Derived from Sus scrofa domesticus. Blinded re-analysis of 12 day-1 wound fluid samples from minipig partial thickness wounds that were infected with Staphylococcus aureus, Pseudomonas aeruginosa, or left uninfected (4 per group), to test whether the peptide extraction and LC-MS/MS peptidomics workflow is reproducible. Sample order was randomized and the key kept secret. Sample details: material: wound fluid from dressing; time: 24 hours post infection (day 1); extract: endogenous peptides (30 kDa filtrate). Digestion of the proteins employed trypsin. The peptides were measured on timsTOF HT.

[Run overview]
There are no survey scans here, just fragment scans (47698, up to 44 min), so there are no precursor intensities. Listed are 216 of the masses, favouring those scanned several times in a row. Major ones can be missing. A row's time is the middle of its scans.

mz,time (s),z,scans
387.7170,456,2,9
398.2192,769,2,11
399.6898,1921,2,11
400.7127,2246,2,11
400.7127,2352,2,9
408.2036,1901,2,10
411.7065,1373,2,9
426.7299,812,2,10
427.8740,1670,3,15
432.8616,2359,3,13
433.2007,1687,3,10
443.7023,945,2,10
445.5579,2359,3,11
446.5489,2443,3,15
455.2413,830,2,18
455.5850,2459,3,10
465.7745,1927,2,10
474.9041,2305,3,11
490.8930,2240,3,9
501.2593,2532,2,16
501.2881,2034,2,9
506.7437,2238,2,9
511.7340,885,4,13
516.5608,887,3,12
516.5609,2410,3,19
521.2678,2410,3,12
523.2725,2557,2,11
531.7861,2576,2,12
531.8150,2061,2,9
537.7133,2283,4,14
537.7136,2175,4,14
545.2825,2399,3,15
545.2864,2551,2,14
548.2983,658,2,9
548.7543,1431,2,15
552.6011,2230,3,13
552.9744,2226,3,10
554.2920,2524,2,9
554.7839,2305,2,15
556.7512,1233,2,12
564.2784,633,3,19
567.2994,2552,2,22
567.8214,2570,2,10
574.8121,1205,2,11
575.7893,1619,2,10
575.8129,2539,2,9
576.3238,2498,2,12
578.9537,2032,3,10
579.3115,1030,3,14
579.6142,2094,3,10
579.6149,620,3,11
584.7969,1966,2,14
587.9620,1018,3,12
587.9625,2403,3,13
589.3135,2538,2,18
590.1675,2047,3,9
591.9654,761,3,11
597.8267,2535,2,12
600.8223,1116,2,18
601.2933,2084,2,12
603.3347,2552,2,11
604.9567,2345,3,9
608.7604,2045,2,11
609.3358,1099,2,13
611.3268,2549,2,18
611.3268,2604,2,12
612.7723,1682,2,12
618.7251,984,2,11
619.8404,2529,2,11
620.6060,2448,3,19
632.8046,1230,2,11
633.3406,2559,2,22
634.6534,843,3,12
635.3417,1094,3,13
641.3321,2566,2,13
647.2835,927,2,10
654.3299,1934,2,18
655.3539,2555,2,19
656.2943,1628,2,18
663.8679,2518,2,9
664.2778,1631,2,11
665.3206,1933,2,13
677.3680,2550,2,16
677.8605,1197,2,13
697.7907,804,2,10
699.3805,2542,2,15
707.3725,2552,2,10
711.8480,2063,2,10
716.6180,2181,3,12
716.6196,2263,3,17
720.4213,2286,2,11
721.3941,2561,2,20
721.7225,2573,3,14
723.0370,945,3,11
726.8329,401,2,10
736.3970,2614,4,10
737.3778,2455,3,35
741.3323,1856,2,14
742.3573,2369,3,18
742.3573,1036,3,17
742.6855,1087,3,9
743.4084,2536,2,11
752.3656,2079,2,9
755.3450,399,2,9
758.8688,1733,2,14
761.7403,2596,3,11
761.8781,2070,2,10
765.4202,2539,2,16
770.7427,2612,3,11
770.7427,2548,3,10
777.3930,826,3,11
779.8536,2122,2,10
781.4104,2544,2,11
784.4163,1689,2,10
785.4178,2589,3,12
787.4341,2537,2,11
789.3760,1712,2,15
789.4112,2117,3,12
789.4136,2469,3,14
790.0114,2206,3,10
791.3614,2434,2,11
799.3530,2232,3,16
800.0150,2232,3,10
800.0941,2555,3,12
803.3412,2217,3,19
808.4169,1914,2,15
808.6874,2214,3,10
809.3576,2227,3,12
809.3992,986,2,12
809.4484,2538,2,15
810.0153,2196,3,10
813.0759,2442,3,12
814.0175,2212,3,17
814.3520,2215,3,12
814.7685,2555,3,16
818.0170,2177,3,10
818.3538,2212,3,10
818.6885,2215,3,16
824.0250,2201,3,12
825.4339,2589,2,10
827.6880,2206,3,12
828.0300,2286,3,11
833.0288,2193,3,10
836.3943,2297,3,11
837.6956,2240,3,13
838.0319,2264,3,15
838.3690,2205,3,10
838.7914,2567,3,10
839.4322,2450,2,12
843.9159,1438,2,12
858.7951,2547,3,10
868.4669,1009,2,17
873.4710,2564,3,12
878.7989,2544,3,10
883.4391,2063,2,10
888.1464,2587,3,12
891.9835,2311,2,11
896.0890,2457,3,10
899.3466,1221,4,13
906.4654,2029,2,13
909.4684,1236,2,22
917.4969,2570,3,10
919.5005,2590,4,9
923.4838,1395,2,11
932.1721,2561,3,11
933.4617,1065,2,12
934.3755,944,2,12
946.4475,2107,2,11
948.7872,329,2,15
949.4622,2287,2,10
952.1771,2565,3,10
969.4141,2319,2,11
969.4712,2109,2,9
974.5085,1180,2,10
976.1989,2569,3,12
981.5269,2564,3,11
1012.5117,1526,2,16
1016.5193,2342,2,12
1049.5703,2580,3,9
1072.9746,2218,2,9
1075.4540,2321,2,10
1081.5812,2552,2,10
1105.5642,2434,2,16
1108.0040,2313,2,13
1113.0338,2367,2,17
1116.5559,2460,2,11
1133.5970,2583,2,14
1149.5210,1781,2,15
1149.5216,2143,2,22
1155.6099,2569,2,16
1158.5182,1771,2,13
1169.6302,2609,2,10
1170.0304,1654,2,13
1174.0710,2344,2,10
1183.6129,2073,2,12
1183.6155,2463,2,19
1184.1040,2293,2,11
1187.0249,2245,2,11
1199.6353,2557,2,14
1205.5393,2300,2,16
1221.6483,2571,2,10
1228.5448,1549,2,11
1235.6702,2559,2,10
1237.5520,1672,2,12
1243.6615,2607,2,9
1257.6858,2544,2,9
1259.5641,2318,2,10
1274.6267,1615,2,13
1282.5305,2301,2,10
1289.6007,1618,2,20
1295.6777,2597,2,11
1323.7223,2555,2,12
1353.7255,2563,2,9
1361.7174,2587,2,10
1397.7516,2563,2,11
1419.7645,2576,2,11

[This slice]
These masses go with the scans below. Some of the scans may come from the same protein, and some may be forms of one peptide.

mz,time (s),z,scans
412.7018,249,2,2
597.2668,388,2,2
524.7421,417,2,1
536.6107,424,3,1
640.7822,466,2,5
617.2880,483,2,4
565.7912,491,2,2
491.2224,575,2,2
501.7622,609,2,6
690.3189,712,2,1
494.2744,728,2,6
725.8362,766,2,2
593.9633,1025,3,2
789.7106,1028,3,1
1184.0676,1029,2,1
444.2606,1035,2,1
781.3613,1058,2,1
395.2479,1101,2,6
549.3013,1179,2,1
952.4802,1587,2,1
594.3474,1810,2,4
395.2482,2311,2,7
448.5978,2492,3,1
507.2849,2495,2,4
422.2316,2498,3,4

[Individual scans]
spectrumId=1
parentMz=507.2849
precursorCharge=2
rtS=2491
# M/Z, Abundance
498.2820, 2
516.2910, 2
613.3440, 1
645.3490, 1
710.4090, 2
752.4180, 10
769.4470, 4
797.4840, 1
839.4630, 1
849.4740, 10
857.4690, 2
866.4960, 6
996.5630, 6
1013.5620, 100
Explained peaks: 516.29 (y4) | 769.45 (y6 +PR) | 866.50 (y7 +P) | 498.28 (b4) | 645.35 (b5 +F) | 839.46 (b7 +PP) | 752.42 (y6-NH3) | 849.47 (y7-NH3) | 1013.56 (prec)
Putative IDs:
- FPPRFPPR (near certain)
Protein: Antibacterial protein PR-39 (PR39, P80054)

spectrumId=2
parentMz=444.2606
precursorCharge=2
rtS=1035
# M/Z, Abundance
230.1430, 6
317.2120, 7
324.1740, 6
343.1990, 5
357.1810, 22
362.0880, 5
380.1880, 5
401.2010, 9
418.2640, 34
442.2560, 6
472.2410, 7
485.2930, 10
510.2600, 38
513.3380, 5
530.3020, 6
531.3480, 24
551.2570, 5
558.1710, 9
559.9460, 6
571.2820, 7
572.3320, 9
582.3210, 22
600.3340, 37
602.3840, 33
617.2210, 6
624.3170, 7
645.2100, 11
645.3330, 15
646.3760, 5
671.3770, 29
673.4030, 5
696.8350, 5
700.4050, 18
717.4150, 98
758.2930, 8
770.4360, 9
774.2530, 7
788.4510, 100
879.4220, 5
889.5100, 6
Explained peaks: 317.21 (y3 +KAV) | 418.26 (y4 +T) | 531.35 (y5 +L) | 602.38 (y6 +A) | 717.42 (y7 +D) | 788.45 (y8 +A) | 357.18 (b4) | 770.44 (b8) | 513.34 (y5-H2O) | 401.20 (internal-DALT)
Putative IDs:
- VADALTKAV (near certain)
Protein: Hemoglobin subunit alpha (HBA, P01965) (or a close relative)

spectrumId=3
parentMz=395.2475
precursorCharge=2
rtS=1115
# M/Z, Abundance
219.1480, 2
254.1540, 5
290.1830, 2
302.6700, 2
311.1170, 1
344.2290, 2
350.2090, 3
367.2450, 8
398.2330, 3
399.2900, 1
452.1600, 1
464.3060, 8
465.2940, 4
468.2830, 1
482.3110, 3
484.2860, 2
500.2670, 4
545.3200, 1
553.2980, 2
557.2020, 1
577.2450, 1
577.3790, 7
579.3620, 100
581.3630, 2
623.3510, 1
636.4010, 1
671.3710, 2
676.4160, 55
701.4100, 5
Explained peaks: 482.31 (y4) | 579.36 (y5 +P) | 290.18 (y5++) | 676.42 (y6 +P) | 464.31 (b4) | 577.38 (b5 +I) | 367.25 (internal-PRI)
Putative IDs:
- LPPRIPP (near certain)
Protein: Antibacterial protein PR-39 (PR39, P80054)

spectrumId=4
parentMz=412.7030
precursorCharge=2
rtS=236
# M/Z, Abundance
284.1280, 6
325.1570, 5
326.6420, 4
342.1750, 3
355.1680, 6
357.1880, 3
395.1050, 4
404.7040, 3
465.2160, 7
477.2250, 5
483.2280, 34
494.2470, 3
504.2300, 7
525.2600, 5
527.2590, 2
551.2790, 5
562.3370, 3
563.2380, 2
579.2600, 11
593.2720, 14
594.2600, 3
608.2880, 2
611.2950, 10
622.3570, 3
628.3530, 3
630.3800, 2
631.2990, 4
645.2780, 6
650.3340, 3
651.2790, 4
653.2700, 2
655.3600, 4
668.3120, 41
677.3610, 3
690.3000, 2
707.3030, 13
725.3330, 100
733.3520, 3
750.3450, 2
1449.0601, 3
Explained peaks: 355.17 (y4) | 483.23 (y6 +AG) | 611.30 (y7 +Q) | 668.31 (y8 +G) | 725.33 (y9 +G) | 342.18 (b4) | 594.26 (y7-NH3) | 651.28 (y8-NH3) | 325.16 (b4-NH3)
Putative IDs:
- VGGQAGAHGA (near certain)
Protein: Hemoglobin subunit alpha (HBA, P01965) (or a close relative)

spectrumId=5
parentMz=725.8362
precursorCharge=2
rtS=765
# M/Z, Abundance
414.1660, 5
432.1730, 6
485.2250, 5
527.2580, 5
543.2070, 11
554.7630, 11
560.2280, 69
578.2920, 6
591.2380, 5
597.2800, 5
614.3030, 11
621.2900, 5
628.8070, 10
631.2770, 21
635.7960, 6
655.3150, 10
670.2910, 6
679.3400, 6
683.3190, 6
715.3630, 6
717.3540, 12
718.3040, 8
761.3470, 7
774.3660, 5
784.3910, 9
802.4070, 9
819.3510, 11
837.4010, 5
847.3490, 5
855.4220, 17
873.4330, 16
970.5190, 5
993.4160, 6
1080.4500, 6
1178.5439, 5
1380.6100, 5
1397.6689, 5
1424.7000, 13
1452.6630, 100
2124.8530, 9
Explained peaks: 560.23 (y5) | 631.28 (y6 +A) | 718.30 (y7 +S) | 819.35 (y8 +T) | 993.42 (y10 +SS) | 1080.45 (y11 +S) | 543.21 (y5-NH3) | 715.36 (b8-H2O) | 873.43 (b10-H2O) | 414.17 (internal-PSDN)
Putative IDs:
- AVSISSSTSAPSDNQ (very likely)
Protein: Apolipoprotein E (APOE, P18650)

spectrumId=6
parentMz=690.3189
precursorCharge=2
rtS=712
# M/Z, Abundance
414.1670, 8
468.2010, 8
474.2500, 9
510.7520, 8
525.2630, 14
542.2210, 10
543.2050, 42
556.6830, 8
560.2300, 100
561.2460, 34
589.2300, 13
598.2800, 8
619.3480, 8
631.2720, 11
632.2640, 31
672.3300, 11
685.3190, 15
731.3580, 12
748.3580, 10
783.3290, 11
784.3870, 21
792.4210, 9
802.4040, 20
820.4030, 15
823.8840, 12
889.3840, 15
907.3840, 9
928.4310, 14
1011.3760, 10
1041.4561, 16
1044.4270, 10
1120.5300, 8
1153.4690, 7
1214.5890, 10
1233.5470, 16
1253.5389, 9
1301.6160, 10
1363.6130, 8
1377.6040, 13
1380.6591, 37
Explained peaks: 560.23 (y5) | 631.27 (y6 +A) | 474.25 (b5) | 820.40 (b9) | 1233.55 (b13) | 542.22 (y5-H2O) | 543.21 (y5-NH3) | 731.36 (b8-H2O) | 802.40 (b9-H2O)
Putative IDs:
- VSISSSTSAPSDNQ (very likely)
Protein: Apolipoprotein E (APOE, P18650)

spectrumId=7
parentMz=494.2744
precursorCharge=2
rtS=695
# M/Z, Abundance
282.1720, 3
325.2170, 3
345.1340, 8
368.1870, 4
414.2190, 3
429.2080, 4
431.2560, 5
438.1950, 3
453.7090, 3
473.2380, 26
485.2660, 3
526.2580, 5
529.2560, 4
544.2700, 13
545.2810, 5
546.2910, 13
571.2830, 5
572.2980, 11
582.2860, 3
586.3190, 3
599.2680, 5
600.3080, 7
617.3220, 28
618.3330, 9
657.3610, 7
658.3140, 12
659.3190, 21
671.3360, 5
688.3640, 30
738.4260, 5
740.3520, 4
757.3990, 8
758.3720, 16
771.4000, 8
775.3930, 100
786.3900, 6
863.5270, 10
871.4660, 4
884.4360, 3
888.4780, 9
Explained peaks: 431.26 (y4) | 546.29 (y5 +D) | 617.32 (y6 +A) | 688.36 (y7 +A) | 775.39 (y8 +S) | 888.48 (y9 +L) | 529.26 (y5-NH3) | 600.31 (y6-NH3) | 671.34 (y7-NH3) | 757.40 (y8-H2O) | 758.37 (y8-NH3) | 871.47 (y9-NH3) | 738.43 (b8-H2O) | 485.27 (prec-H2O++) | 429.21 (internal-DKAN)
Putative IDs:
- VLSAADKANV (near certain)
Protein: Hemoglobin subunit alpha (HBA, P01965) (or a close relative)

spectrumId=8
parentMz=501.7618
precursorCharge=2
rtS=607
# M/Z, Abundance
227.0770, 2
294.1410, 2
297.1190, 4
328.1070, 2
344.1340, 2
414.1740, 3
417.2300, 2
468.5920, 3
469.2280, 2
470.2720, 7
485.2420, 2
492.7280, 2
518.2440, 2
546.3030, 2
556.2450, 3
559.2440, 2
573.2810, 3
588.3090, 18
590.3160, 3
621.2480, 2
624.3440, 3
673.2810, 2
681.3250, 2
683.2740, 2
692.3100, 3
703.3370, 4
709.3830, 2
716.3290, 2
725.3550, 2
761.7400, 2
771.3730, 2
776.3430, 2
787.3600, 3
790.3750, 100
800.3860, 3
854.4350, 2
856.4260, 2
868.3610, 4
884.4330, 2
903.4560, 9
Explained peaks: 588.31 (y5) | 703.34 (y6 +D) | 790.38 (y7 +S) | 903.46 (y8 +I) | 624.34 (b6-H2O)
Putative IDs:
- VISDARENV (near certain)
Protein: Serum amyloid A-2 protein (SAA2, P0DSO0)

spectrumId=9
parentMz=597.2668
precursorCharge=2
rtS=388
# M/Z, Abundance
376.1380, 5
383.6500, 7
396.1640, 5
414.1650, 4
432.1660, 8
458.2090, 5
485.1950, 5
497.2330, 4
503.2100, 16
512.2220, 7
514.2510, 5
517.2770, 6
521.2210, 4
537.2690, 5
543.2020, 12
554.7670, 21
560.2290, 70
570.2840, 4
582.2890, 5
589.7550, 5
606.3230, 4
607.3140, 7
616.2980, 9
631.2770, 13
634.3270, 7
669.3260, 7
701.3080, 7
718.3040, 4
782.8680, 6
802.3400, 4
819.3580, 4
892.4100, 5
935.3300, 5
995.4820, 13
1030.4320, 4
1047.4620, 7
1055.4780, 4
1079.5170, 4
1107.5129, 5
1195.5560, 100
Relative to scan 6, the neutral mass is about 186.10 Da lighter. Shared peaks include scan 6's y5 and y6. Moved by the same mass: scan 6's b13 to 1047.46 (b11 here).
Explained peaks: 560.23 (y5) | 631.28 (y6 +A) | 718.30 (y7 +S) | 819.36 (y8 +T) | 1047.46 (b11) | 543.20 (y5-NH3) | 802.34 (y8-NH3) | 616.30 (b7-H2O) | 1030.43 (b11-NH3) | 414.17 (internal-PSDN)
Putative IDs:
- ISSSTSAPSDNQ (very likely)
Protein: Apolipoprotein E (APOE, P18650)

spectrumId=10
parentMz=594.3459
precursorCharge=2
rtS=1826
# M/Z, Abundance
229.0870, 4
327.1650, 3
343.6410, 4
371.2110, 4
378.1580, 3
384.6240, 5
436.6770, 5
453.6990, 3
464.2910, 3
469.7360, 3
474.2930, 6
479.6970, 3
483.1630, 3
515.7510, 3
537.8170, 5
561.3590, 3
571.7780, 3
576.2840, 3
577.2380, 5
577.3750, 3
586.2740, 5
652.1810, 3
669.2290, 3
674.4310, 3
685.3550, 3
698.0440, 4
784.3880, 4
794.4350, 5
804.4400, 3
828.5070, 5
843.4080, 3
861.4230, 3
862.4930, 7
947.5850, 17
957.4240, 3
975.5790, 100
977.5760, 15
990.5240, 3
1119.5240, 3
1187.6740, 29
Explained peaks: 977.58 (y9) | 537.82 (y10++ +P) | 464.29 (b4) | 577.38 (b5 +I) | 674.43 (b6 +P) | 828.51 (b8 +PG) | 975.58 (b9 +F) | 947.59 (a9)
Putative IDs:
- LPPRIPPGFPP (near certain)
Protein: Antibacterial protein PR-39 (PR39, P80054)

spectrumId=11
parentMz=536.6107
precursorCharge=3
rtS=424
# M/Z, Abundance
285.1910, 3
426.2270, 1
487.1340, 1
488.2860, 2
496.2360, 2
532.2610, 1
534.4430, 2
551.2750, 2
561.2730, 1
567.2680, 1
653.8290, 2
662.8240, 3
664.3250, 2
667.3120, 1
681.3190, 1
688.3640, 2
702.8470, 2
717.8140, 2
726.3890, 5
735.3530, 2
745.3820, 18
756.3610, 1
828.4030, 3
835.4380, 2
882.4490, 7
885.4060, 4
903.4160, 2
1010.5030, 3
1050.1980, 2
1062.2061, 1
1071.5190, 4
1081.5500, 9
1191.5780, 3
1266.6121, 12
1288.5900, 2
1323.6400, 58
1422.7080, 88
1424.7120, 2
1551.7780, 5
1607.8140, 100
Explained peaks: 488.29 (y4) | 688.36 (y6 +AE) | 745.38 (y7 +G) | 882.45 (y8 +H) | 1010.50 (y10 +GA) | 1081.55 (y11 +A) | 1266.61 (y13 +GQ) | 1323.64 (y14 +G) | 1422.71 (y15 +V) | 285.19 (b3 +GKV) | 726.39 (b9) | 1191.58 (b14) | 532.26 (y11-H2O++) | 702.85 (y15-H2O++)
Putative IDs:
- GKVGGQAGAHGAEALER (near certain)
Protein: Hemoglobin subunit alpha (HBA, P01965) (or a close relative)

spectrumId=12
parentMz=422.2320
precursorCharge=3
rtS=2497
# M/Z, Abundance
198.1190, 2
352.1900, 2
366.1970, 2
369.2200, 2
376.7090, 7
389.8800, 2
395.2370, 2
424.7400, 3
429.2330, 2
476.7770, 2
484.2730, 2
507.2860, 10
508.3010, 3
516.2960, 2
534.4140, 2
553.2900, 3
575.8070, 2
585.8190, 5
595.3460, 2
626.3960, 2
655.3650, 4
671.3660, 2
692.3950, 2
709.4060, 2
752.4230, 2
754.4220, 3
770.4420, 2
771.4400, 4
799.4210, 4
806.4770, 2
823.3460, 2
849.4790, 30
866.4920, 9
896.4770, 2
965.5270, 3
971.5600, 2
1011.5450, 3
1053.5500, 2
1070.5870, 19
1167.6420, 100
Against scan 1, the neutral mass is about 251.12 Da heavier. Recurring here: scan 1's y4 and y7. Moved by the same mass: scan 1's b5 to 896.48 (b8 here).
Explained peaks: 369.22 (y3 +PPR) | 516.30 (y4 +F) | 866.49 (y7 +PPR) | 507.29 (y8++ +F) | 1070.59 (y9 +G) | 1167.64 (y10 +P) | 896.48 (b8) | 655.37 (y5-NH3) | 752.42 (y6-NH3) | 376.71 (y6-NH3++) | 849.48 (y7-NH3) | 1053.55 (y9-NH3) | 575.81 (y10-NH3++) | 366.20 (b7-H2O++)
Putative IDs:
- PPGFPPRFPPR (near certain)
Protein: Antibacterial protein PR-39 (PR39, P80054)

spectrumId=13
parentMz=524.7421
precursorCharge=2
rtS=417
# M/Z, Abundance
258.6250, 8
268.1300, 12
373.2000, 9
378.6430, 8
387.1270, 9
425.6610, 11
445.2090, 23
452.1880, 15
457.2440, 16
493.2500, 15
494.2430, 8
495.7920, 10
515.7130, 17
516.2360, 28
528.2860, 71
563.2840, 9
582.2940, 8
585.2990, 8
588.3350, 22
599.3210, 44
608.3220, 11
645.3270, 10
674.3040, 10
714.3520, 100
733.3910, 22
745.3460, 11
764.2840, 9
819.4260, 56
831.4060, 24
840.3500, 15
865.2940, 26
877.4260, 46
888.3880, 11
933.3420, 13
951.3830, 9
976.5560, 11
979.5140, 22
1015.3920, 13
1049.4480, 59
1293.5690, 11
Explained peaks: 457.24 (y4) | 528.29 (y5 +A) | 599.32 (y6 +A) | 714.35 (y7 +D) | 877.43 (y8 +Y) | 582.29 (y6-NH3) | 516.24 (prec-NH3++)
Putative IDs:
- GNYDAAQRGP (near certain)
Protein: Serum amyloid A-2 protein (SAA2, P0DSO0)

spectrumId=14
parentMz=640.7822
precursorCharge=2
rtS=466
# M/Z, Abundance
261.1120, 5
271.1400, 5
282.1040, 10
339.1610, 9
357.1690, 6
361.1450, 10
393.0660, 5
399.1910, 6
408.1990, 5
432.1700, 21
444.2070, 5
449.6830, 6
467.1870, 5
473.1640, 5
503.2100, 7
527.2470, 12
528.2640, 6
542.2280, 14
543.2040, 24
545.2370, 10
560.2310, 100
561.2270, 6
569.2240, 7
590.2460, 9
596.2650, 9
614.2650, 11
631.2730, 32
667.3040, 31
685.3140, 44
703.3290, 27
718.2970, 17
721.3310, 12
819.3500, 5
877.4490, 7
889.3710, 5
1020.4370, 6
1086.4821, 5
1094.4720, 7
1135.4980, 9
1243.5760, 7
Against scan 9, the neutral mass is about 87.03 Da heavier. Recurring here: that scan's y5, y6, y7 and y8.
Explained peaks: 560.23 (y5) | 631.27 (y6 +A) | 718.30 (y7 +S) | 819.35 (y8 +T) | 721.33 (b8) | 1020.44 (b11 +PSD) | 542.23 (y5-H2O) | 543.20 (y5-NH3) | 889.37 (y9-NH3) | 444.21 (b5-H2O) | 703.33 (b8-H2O)
Putative IDs:
- SISSSTSAPSDNQ (very likely)
Protein: Apolipoprotein E (APOE, P18650)

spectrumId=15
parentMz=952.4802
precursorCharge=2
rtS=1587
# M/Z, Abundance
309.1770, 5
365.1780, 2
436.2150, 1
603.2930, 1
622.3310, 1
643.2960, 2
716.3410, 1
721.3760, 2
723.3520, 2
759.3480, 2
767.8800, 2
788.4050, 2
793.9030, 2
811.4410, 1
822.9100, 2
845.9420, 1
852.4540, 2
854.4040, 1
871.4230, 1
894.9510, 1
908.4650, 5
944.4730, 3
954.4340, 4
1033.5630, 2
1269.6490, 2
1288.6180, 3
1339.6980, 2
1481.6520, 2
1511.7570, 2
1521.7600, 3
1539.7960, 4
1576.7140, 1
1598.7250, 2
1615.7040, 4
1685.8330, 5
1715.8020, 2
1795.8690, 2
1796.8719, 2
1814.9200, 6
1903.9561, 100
Explained peaks: 365.18 (y3 +FQA) | 436.22 (y4 +A) | 1033.56 (y9) | 871.42 (b8) | 1339.70 (b12) | 1539.80 (b14 +EA) | 1814.92 (b16 +FQ) | 854.40 (b8-NH3) | 1521.76 (b14-H2O) | 1796.87 (b16-H2O) | 1903.96 (prec)
Putative IDs:
- VEEQGSQLRLQAEAFQA (likely)
Protein: Apolipoprotein E (APOE, P18650), if the peptide is right

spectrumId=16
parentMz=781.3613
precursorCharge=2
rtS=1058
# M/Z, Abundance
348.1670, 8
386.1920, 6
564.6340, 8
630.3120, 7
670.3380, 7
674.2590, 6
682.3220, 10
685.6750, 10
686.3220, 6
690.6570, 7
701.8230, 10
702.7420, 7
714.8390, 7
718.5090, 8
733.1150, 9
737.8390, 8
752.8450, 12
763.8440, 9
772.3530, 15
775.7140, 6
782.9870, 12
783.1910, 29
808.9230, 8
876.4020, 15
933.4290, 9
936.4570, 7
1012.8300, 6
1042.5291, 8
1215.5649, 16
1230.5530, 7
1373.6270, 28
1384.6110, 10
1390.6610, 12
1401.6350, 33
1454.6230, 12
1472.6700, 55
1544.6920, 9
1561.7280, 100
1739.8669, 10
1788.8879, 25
Explained peaks: 686.32 (y8) | 1390.66 (y14) | 752.85 (y15++ +N) | 876.40 (b8) | 933.43 (b9 +G) | 1215.56 (b13) | 1401.64 (b14 +W) | 1472.67 (b15 +A) | 1373.63 (y14-NH3) | 1384.61 (b14-NH3) | 772.35 (prec-H2O++) | 1561.73 (prec)
Putative IDs:
- GNYDAAQRGPGGAWAA (very likely)
Protein: Serum amyloid A-2 protein (SAA2, P0DSO0)

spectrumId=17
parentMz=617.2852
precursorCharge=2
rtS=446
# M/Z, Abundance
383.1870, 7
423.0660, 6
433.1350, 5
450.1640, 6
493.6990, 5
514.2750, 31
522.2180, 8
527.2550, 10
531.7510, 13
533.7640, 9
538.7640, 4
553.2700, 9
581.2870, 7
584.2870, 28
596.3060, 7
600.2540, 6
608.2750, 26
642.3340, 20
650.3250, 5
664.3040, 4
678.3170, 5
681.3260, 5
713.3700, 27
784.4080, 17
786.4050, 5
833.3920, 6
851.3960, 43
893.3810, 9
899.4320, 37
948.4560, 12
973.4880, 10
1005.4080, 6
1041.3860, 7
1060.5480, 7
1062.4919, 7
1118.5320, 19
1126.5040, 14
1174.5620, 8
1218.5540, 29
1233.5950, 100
Compared with scan 13, the neutral mass is about 185.09 Da heavier. Shifted by that mass: scan 13's y4 to 642.33 (y7 here), y5 to 713.37 (y8 here), y6 to 784.41 (y9 here), y7 to 899.43 (y10 here), y8 to 1062.49 (y11 here).
Explained peaks: 514.28 (y6) | 642.33 (y7 +Q) | 713.37 (y8 +A) | 784.41 (y9 +A) | 899.43 (y10 +D) | 1062.49 (y11 +Y) | 531.75 (y11++) | 450.16 (b4) | 433.14 (b4-NH3) | 1126.50 (b12-H2O) | 608.28 (prec-H2O++)
Putative IDs:
- GNYDAAQRGPGGA (near certain)
Protein: Serum amyloid A-2 protein (SAA2, P0DSO0)

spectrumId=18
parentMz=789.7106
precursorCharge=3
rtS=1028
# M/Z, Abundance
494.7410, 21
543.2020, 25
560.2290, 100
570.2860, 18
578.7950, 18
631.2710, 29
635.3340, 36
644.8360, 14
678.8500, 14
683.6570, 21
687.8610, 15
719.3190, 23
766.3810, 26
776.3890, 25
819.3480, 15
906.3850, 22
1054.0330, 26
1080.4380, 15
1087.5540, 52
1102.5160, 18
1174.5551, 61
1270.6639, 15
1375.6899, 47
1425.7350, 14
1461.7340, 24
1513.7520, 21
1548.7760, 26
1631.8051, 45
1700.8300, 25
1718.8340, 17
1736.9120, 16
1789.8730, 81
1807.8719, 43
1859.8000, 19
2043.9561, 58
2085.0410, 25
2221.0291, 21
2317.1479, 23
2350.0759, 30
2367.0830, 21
Compared with scan 5, the neutral mass is about 916.45 Da heavier. Recurring here: that scan's y5, y6, y8 and y11.
Explained peaks: 560.23 (y5) | 631.27 (y6 +A) | 819.35 (y8 +TS) | 906.39 (y9 +S) | 1080.44 (y11 +SS) | 494.74 (b9++) | 1087.55 (b10 +V) | 687.86 (b13++ +SIS) | 1461.73 (b14 +S) | 1548.78 (b15 +S) | 1807.87 (b18 +TSA) | 2221.03 (b22) | 543.20 (y5-NH3) | 578.80 (b11-H2O++) | 1270.66 (b12-NH3) | 635.33 (b12-H2O++) | 678.85 (b13-H2O++) | 766.38 (b15-NH3++) | 1631.81 (b16-H2O) | 1718.83 (b17-H2O) | 1789.87 (b18-H2O) | 1102.52 (b22-NH3++)
Putative IDs:
- GLVERM[+15.9949]QSAVSISSSTSAPSDNQ (very likely)
Protein: Apolipoprotein E (APOE, P18650)

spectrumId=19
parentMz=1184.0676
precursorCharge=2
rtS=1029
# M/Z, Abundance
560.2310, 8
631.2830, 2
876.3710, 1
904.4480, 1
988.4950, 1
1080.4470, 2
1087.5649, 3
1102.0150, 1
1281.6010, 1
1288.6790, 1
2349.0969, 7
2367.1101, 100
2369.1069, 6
The same neutral mass as scan 18, at another charge and at about the same time. Shared peaks include that scan's b10, y5 and y11.
Explained peaks: 560.23 (y5) | 1080.45 (y11) | 988.50 (b9) | 1087.56 (b10 +V) | 904.45 (b18++) | 1102.02 (b22-H2O++) | 2367.11 (prec)
Putative IDs:
- GLVERM[+15.9949]QSAVSISSSTSAPSDNQ (toss-up)
Protein: Apolipoprotein E (APOE, P18650), if the peptide is right

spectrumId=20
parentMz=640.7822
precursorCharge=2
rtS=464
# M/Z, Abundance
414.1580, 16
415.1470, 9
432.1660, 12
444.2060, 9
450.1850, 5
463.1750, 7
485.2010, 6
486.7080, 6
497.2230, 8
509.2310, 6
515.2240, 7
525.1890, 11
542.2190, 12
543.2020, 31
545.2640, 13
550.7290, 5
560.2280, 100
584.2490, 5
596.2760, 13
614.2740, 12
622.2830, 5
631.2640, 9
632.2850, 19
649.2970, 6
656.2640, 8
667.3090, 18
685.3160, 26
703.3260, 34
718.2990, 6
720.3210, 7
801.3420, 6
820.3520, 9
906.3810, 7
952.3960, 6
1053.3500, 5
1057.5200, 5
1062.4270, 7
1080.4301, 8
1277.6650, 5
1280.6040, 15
The same precursor as scan 14 and at about the same time. Shared peaks include scan 14's y5, y6 and y7.
Explained peaks: 463.18 (y4) | 560.23 (y5 +P) | 631.26 (y6 +A) | 718.30 (y7 +S) | 906.38 (y9 +ST) | 1080.43 (y11 +SS) | 542.22 (y5-H2O) | 543.20 (y5-NH3) | 801.34 (y8-H2O) | 1062.43 (y11-H2O) | 444.21 (b5-H2O) | 632.29 (b7-H2O) | 703.33 (b8-H2O) | 414.16 (internal-PSDN)
Putative IDs:
- SISSSTSAPSDNQ (near certain)
Protein: Apolipoprotein E (APOE, P18650)

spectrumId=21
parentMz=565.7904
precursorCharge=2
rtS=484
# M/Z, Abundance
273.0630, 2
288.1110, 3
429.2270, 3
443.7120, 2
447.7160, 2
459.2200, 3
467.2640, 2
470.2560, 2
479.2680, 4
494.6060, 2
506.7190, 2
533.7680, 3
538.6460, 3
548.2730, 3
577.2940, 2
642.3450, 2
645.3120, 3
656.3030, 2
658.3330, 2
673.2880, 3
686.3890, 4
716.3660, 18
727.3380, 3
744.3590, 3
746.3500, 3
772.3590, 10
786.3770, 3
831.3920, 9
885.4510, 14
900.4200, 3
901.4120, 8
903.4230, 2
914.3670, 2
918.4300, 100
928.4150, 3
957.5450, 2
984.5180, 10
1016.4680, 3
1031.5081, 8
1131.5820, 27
Compared with scan 8, the neutral mass is about 128.06 Da heavier. Moved by the same mass: scan 8's y5 to 716.37 (y6 here), y6 to 831.39 (y7 here), y7 to 918.43 (y8 here), y8 to 1031.51 (y9 here).
Explained peaks: 716.37 (y6) | 831.39 (y7 +D) | 918.43 (y8 +S) | 1031.51 (y9 +I) | 642.35 (b6) | 885.45 (b8 +EN) | 984.52 (b9 +V) | 900.42 (y8-H2O) | 901.41 (y8-NH3)
Putative IDs:
- VISDARENVQ (near certain)
Protein: Serum amyloid A-2 protein (SAA2, P0DSO0)

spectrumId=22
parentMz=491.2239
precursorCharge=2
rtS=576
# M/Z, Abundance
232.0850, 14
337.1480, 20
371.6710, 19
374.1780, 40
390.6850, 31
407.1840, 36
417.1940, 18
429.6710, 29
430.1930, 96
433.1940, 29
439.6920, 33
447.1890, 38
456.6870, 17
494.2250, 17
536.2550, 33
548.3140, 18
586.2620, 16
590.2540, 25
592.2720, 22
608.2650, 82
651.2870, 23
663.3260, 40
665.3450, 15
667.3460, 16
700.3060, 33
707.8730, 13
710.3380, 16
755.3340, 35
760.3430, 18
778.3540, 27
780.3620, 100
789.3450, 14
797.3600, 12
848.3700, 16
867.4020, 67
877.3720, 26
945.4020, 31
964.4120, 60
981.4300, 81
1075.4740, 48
Explained peaks: 374.18 (y3 +FHA) | 665.35 (y5 +KY) | 780.36 (y6 +D) | 390.69 (y6++) | 867.40 (y7 +S) | 608.27 (b5) | 755.33 (b6 +F) | 590.25 (b5-H2O) | 494.23 (internal-SDKY)
Putative IDs:
- NSDKYFHA (near certain)
Protein: Serum amyloid A-2 protein (SAA2, P0DSO0)

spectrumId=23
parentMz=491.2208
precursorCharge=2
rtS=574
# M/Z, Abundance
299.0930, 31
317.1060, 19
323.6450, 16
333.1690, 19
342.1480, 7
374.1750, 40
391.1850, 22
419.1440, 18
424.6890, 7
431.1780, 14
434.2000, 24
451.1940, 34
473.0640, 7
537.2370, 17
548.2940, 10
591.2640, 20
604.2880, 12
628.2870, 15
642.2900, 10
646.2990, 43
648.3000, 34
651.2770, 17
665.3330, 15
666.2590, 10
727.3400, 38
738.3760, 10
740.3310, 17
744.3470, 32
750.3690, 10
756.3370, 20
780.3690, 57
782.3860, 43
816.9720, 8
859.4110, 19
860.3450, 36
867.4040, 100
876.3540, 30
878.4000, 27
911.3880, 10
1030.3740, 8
The same precursor as scan 22 and at about the same time. Shared peaks include that scan's y3, y5, y6 and y7.
Explained peaks: 374.18 (y3 +FHA) | 537.24 (y4 +Y) | 665.33 (y5 +K) | 333.17 (y5++) | 780.37 (y6 +D) | 867.40 (y7 +S) | 434.20 (y7++) | 317.11 (b3 +NSD) | 648.30 (y5-NH3) | 299.09 (b3-H2O)
Putative IDs:
- NSDKYFHA (near certain)
Protein: Serum amyloid A-2 protein (SAA2, P0DSO0)

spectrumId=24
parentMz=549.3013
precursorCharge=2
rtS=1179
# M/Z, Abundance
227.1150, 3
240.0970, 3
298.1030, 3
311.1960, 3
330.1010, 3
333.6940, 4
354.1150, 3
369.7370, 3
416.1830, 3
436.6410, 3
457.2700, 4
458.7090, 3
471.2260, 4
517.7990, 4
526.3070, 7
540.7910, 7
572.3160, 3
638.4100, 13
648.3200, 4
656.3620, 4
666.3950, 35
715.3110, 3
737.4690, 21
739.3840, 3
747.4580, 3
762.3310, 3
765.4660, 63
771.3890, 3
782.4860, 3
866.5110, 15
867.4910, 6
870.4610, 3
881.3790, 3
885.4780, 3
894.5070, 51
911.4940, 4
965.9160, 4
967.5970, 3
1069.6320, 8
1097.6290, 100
Explained peaks: no ion series assigned
Putative IDs: no reliable match

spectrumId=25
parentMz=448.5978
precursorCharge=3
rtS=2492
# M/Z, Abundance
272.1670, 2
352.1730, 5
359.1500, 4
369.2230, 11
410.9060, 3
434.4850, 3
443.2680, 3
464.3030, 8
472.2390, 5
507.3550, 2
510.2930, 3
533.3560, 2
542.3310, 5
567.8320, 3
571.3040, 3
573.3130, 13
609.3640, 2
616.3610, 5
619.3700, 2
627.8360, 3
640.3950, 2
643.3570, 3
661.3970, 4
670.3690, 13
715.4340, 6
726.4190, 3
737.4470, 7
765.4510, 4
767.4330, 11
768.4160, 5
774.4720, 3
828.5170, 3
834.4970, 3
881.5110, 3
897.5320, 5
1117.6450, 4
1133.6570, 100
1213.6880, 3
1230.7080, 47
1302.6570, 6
Against scan 10, this peptide measures about 156.09 Da heavier. Recurring here: that scan's b4 and b8. Shifted by that mass: that scan's y9 to 1133.66 (y10 here).
Explained peaks: 272.17 (y2 +PR) | 369.22 (y3 +P) | 573.31 (y5 +GF) | 670.37 (y6 +P) | 767.43 (y7 +P) | 1133.66 (y10 +PRI) | 1230.71 (y11 +P) | 410.91 (y11+++) | 464.30 (b4) | 828.52 (b8) | 510.29 (y9-NH3++) | 1213.69 (y11-NH3)
Putative IDs:
- LPPRIPPGFPPR (very likely)
Protein: Antibacterial protein PR-39 (PR39, P80054)

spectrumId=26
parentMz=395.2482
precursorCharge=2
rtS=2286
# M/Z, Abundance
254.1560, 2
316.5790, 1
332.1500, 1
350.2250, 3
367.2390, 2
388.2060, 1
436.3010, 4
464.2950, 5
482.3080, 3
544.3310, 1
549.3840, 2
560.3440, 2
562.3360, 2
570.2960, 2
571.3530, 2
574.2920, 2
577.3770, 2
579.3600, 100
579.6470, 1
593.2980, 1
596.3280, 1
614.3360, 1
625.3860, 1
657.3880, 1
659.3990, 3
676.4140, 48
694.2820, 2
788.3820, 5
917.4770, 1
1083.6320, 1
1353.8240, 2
The same precursor as scan 3, but 20 min later. Shared peaks include that scan's b4, b5, y4, y5 and y6.
Explained peaks: 482.31 (y4) | 579.36 (y5 +P) | 676.41 (y6 +P) | 464.30 (b4) | 577.38 (b5 +I) | 562.34 (y5-NH3) | 436.30 (a4) | 549.38 (a5)
Putative IDs:
- LPPRIPP (near certain)
Protein: Antibacterial protein PR-39 (PR39, P80054)

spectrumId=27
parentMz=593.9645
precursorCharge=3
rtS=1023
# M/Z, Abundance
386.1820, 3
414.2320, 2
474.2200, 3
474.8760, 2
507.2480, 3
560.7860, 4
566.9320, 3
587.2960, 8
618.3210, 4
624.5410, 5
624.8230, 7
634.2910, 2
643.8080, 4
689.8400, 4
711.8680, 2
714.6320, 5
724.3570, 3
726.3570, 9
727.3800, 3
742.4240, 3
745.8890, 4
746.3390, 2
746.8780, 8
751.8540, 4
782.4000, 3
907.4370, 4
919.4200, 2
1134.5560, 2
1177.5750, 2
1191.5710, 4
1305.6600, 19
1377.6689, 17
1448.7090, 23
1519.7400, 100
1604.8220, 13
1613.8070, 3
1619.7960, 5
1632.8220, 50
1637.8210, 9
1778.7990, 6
Explained peaks: 726.36 (y16++) | 1637.82 (y17 +W) | 386.18 (b4) | 727.38 (b8) | 624.82 (b14++) | 1448.71 (b16 +AE) | 1519.74 (b17 +A) | 1632.82 (b18 +L) | 907.44 (y10-H2O) | 1377.67 (y15-NH3) | 1619.80 (y17-H2O) | 587.30 (b13-H2O++) | 751.85 (b17-NH3++) | 1604.82 (a18)
Putative IDs:
- AAWGKVGGQAGAHGAEALE (toss-up)
Protein: Hemoglobin subunit alpha (HBA, P01965) (or a close relative), if the peptide is right

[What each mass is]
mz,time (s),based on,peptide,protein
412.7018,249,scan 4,VGGQAGAHGA,HBA (or a close relative)
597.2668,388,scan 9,ISSSTSAPSDNQ,APOE
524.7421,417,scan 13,GNYDAAQRGP,SAA2
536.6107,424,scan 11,GKVGGQAGAHGAEALER,HBA (or a close relative)
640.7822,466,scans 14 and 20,SISSSTSAPSDNQ,APOE
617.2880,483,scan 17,GNYDAAQRGPGGA,SAA2
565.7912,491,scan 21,VISDARENVQ,SAA2
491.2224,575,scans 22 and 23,NSDKYFHA,SAA2
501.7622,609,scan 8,VISDARENV,SAA2
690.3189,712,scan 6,VSISSSTSAPSDNQ,APOE
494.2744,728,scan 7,VLSAADKANV,HBA (or a close relative)
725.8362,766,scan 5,AVSISSSTSAPSDNQ,APOE
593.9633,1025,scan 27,AAWGKVGGQAGAHGAEALE (only a guess),"HBA (or a close relative), if the peptide is right"
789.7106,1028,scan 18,GLVERM[+15.9949]QSAVSISSSTSAPSDNQ,APOE
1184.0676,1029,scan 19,GLVERM[+15.9949]QSAVSISSSTSAPSDNQ (uncertain),"APOE, if the peptide is right"
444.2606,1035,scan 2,VADALTKAV,HBA (or a close relative)
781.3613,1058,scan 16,GNYDAAQRGPGGAWAA,SAA2
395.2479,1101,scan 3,LPPRIPP,PR39
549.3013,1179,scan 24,unknown,-
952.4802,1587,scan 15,VEEQGSQLRLQAEAFQA (uncertain),"APOE, if the peptide is right"
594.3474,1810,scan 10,LPPRIPPGFPP,PR39
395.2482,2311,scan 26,LPPRIPP,PR39
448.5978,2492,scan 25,LPPRIPPGFPPR,PR39
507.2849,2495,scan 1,FPPRFPPR,PR39
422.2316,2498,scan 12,PPGFPPRFPPR,PR39

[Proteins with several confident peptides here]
- Scans 1, 3, 10, 12, 25 and 26: 5 peptides of Antibacterial protein PR-39 (PR39, P80054). These scans cover residues 152-167 of its 172 residues.
- Scans 2, 4, 7 and 11: 4 peptides of Hemoglobin subunit alpha (HBA, P01965). These scans cover residues 1-10, 15-31 and 62-70 of its 141 residues. Scan 27 may belong here too.
- Scans 5, 6, 9, 14, 18 and 20: 5 peptides of Apolipoprotein E (APOE, P18650). These scans cover residues 295-317 of its 317 residues. Scans 15 and 19 may belong here too.
- Scans 8, 13, 16, 17, 21, 22 and 23: 6 peptides of Serum amyloid A-2 protein (SAA2, P0DSO0). These scans cover residues 48-55, 57-72 and 74-83 of its 129 residues.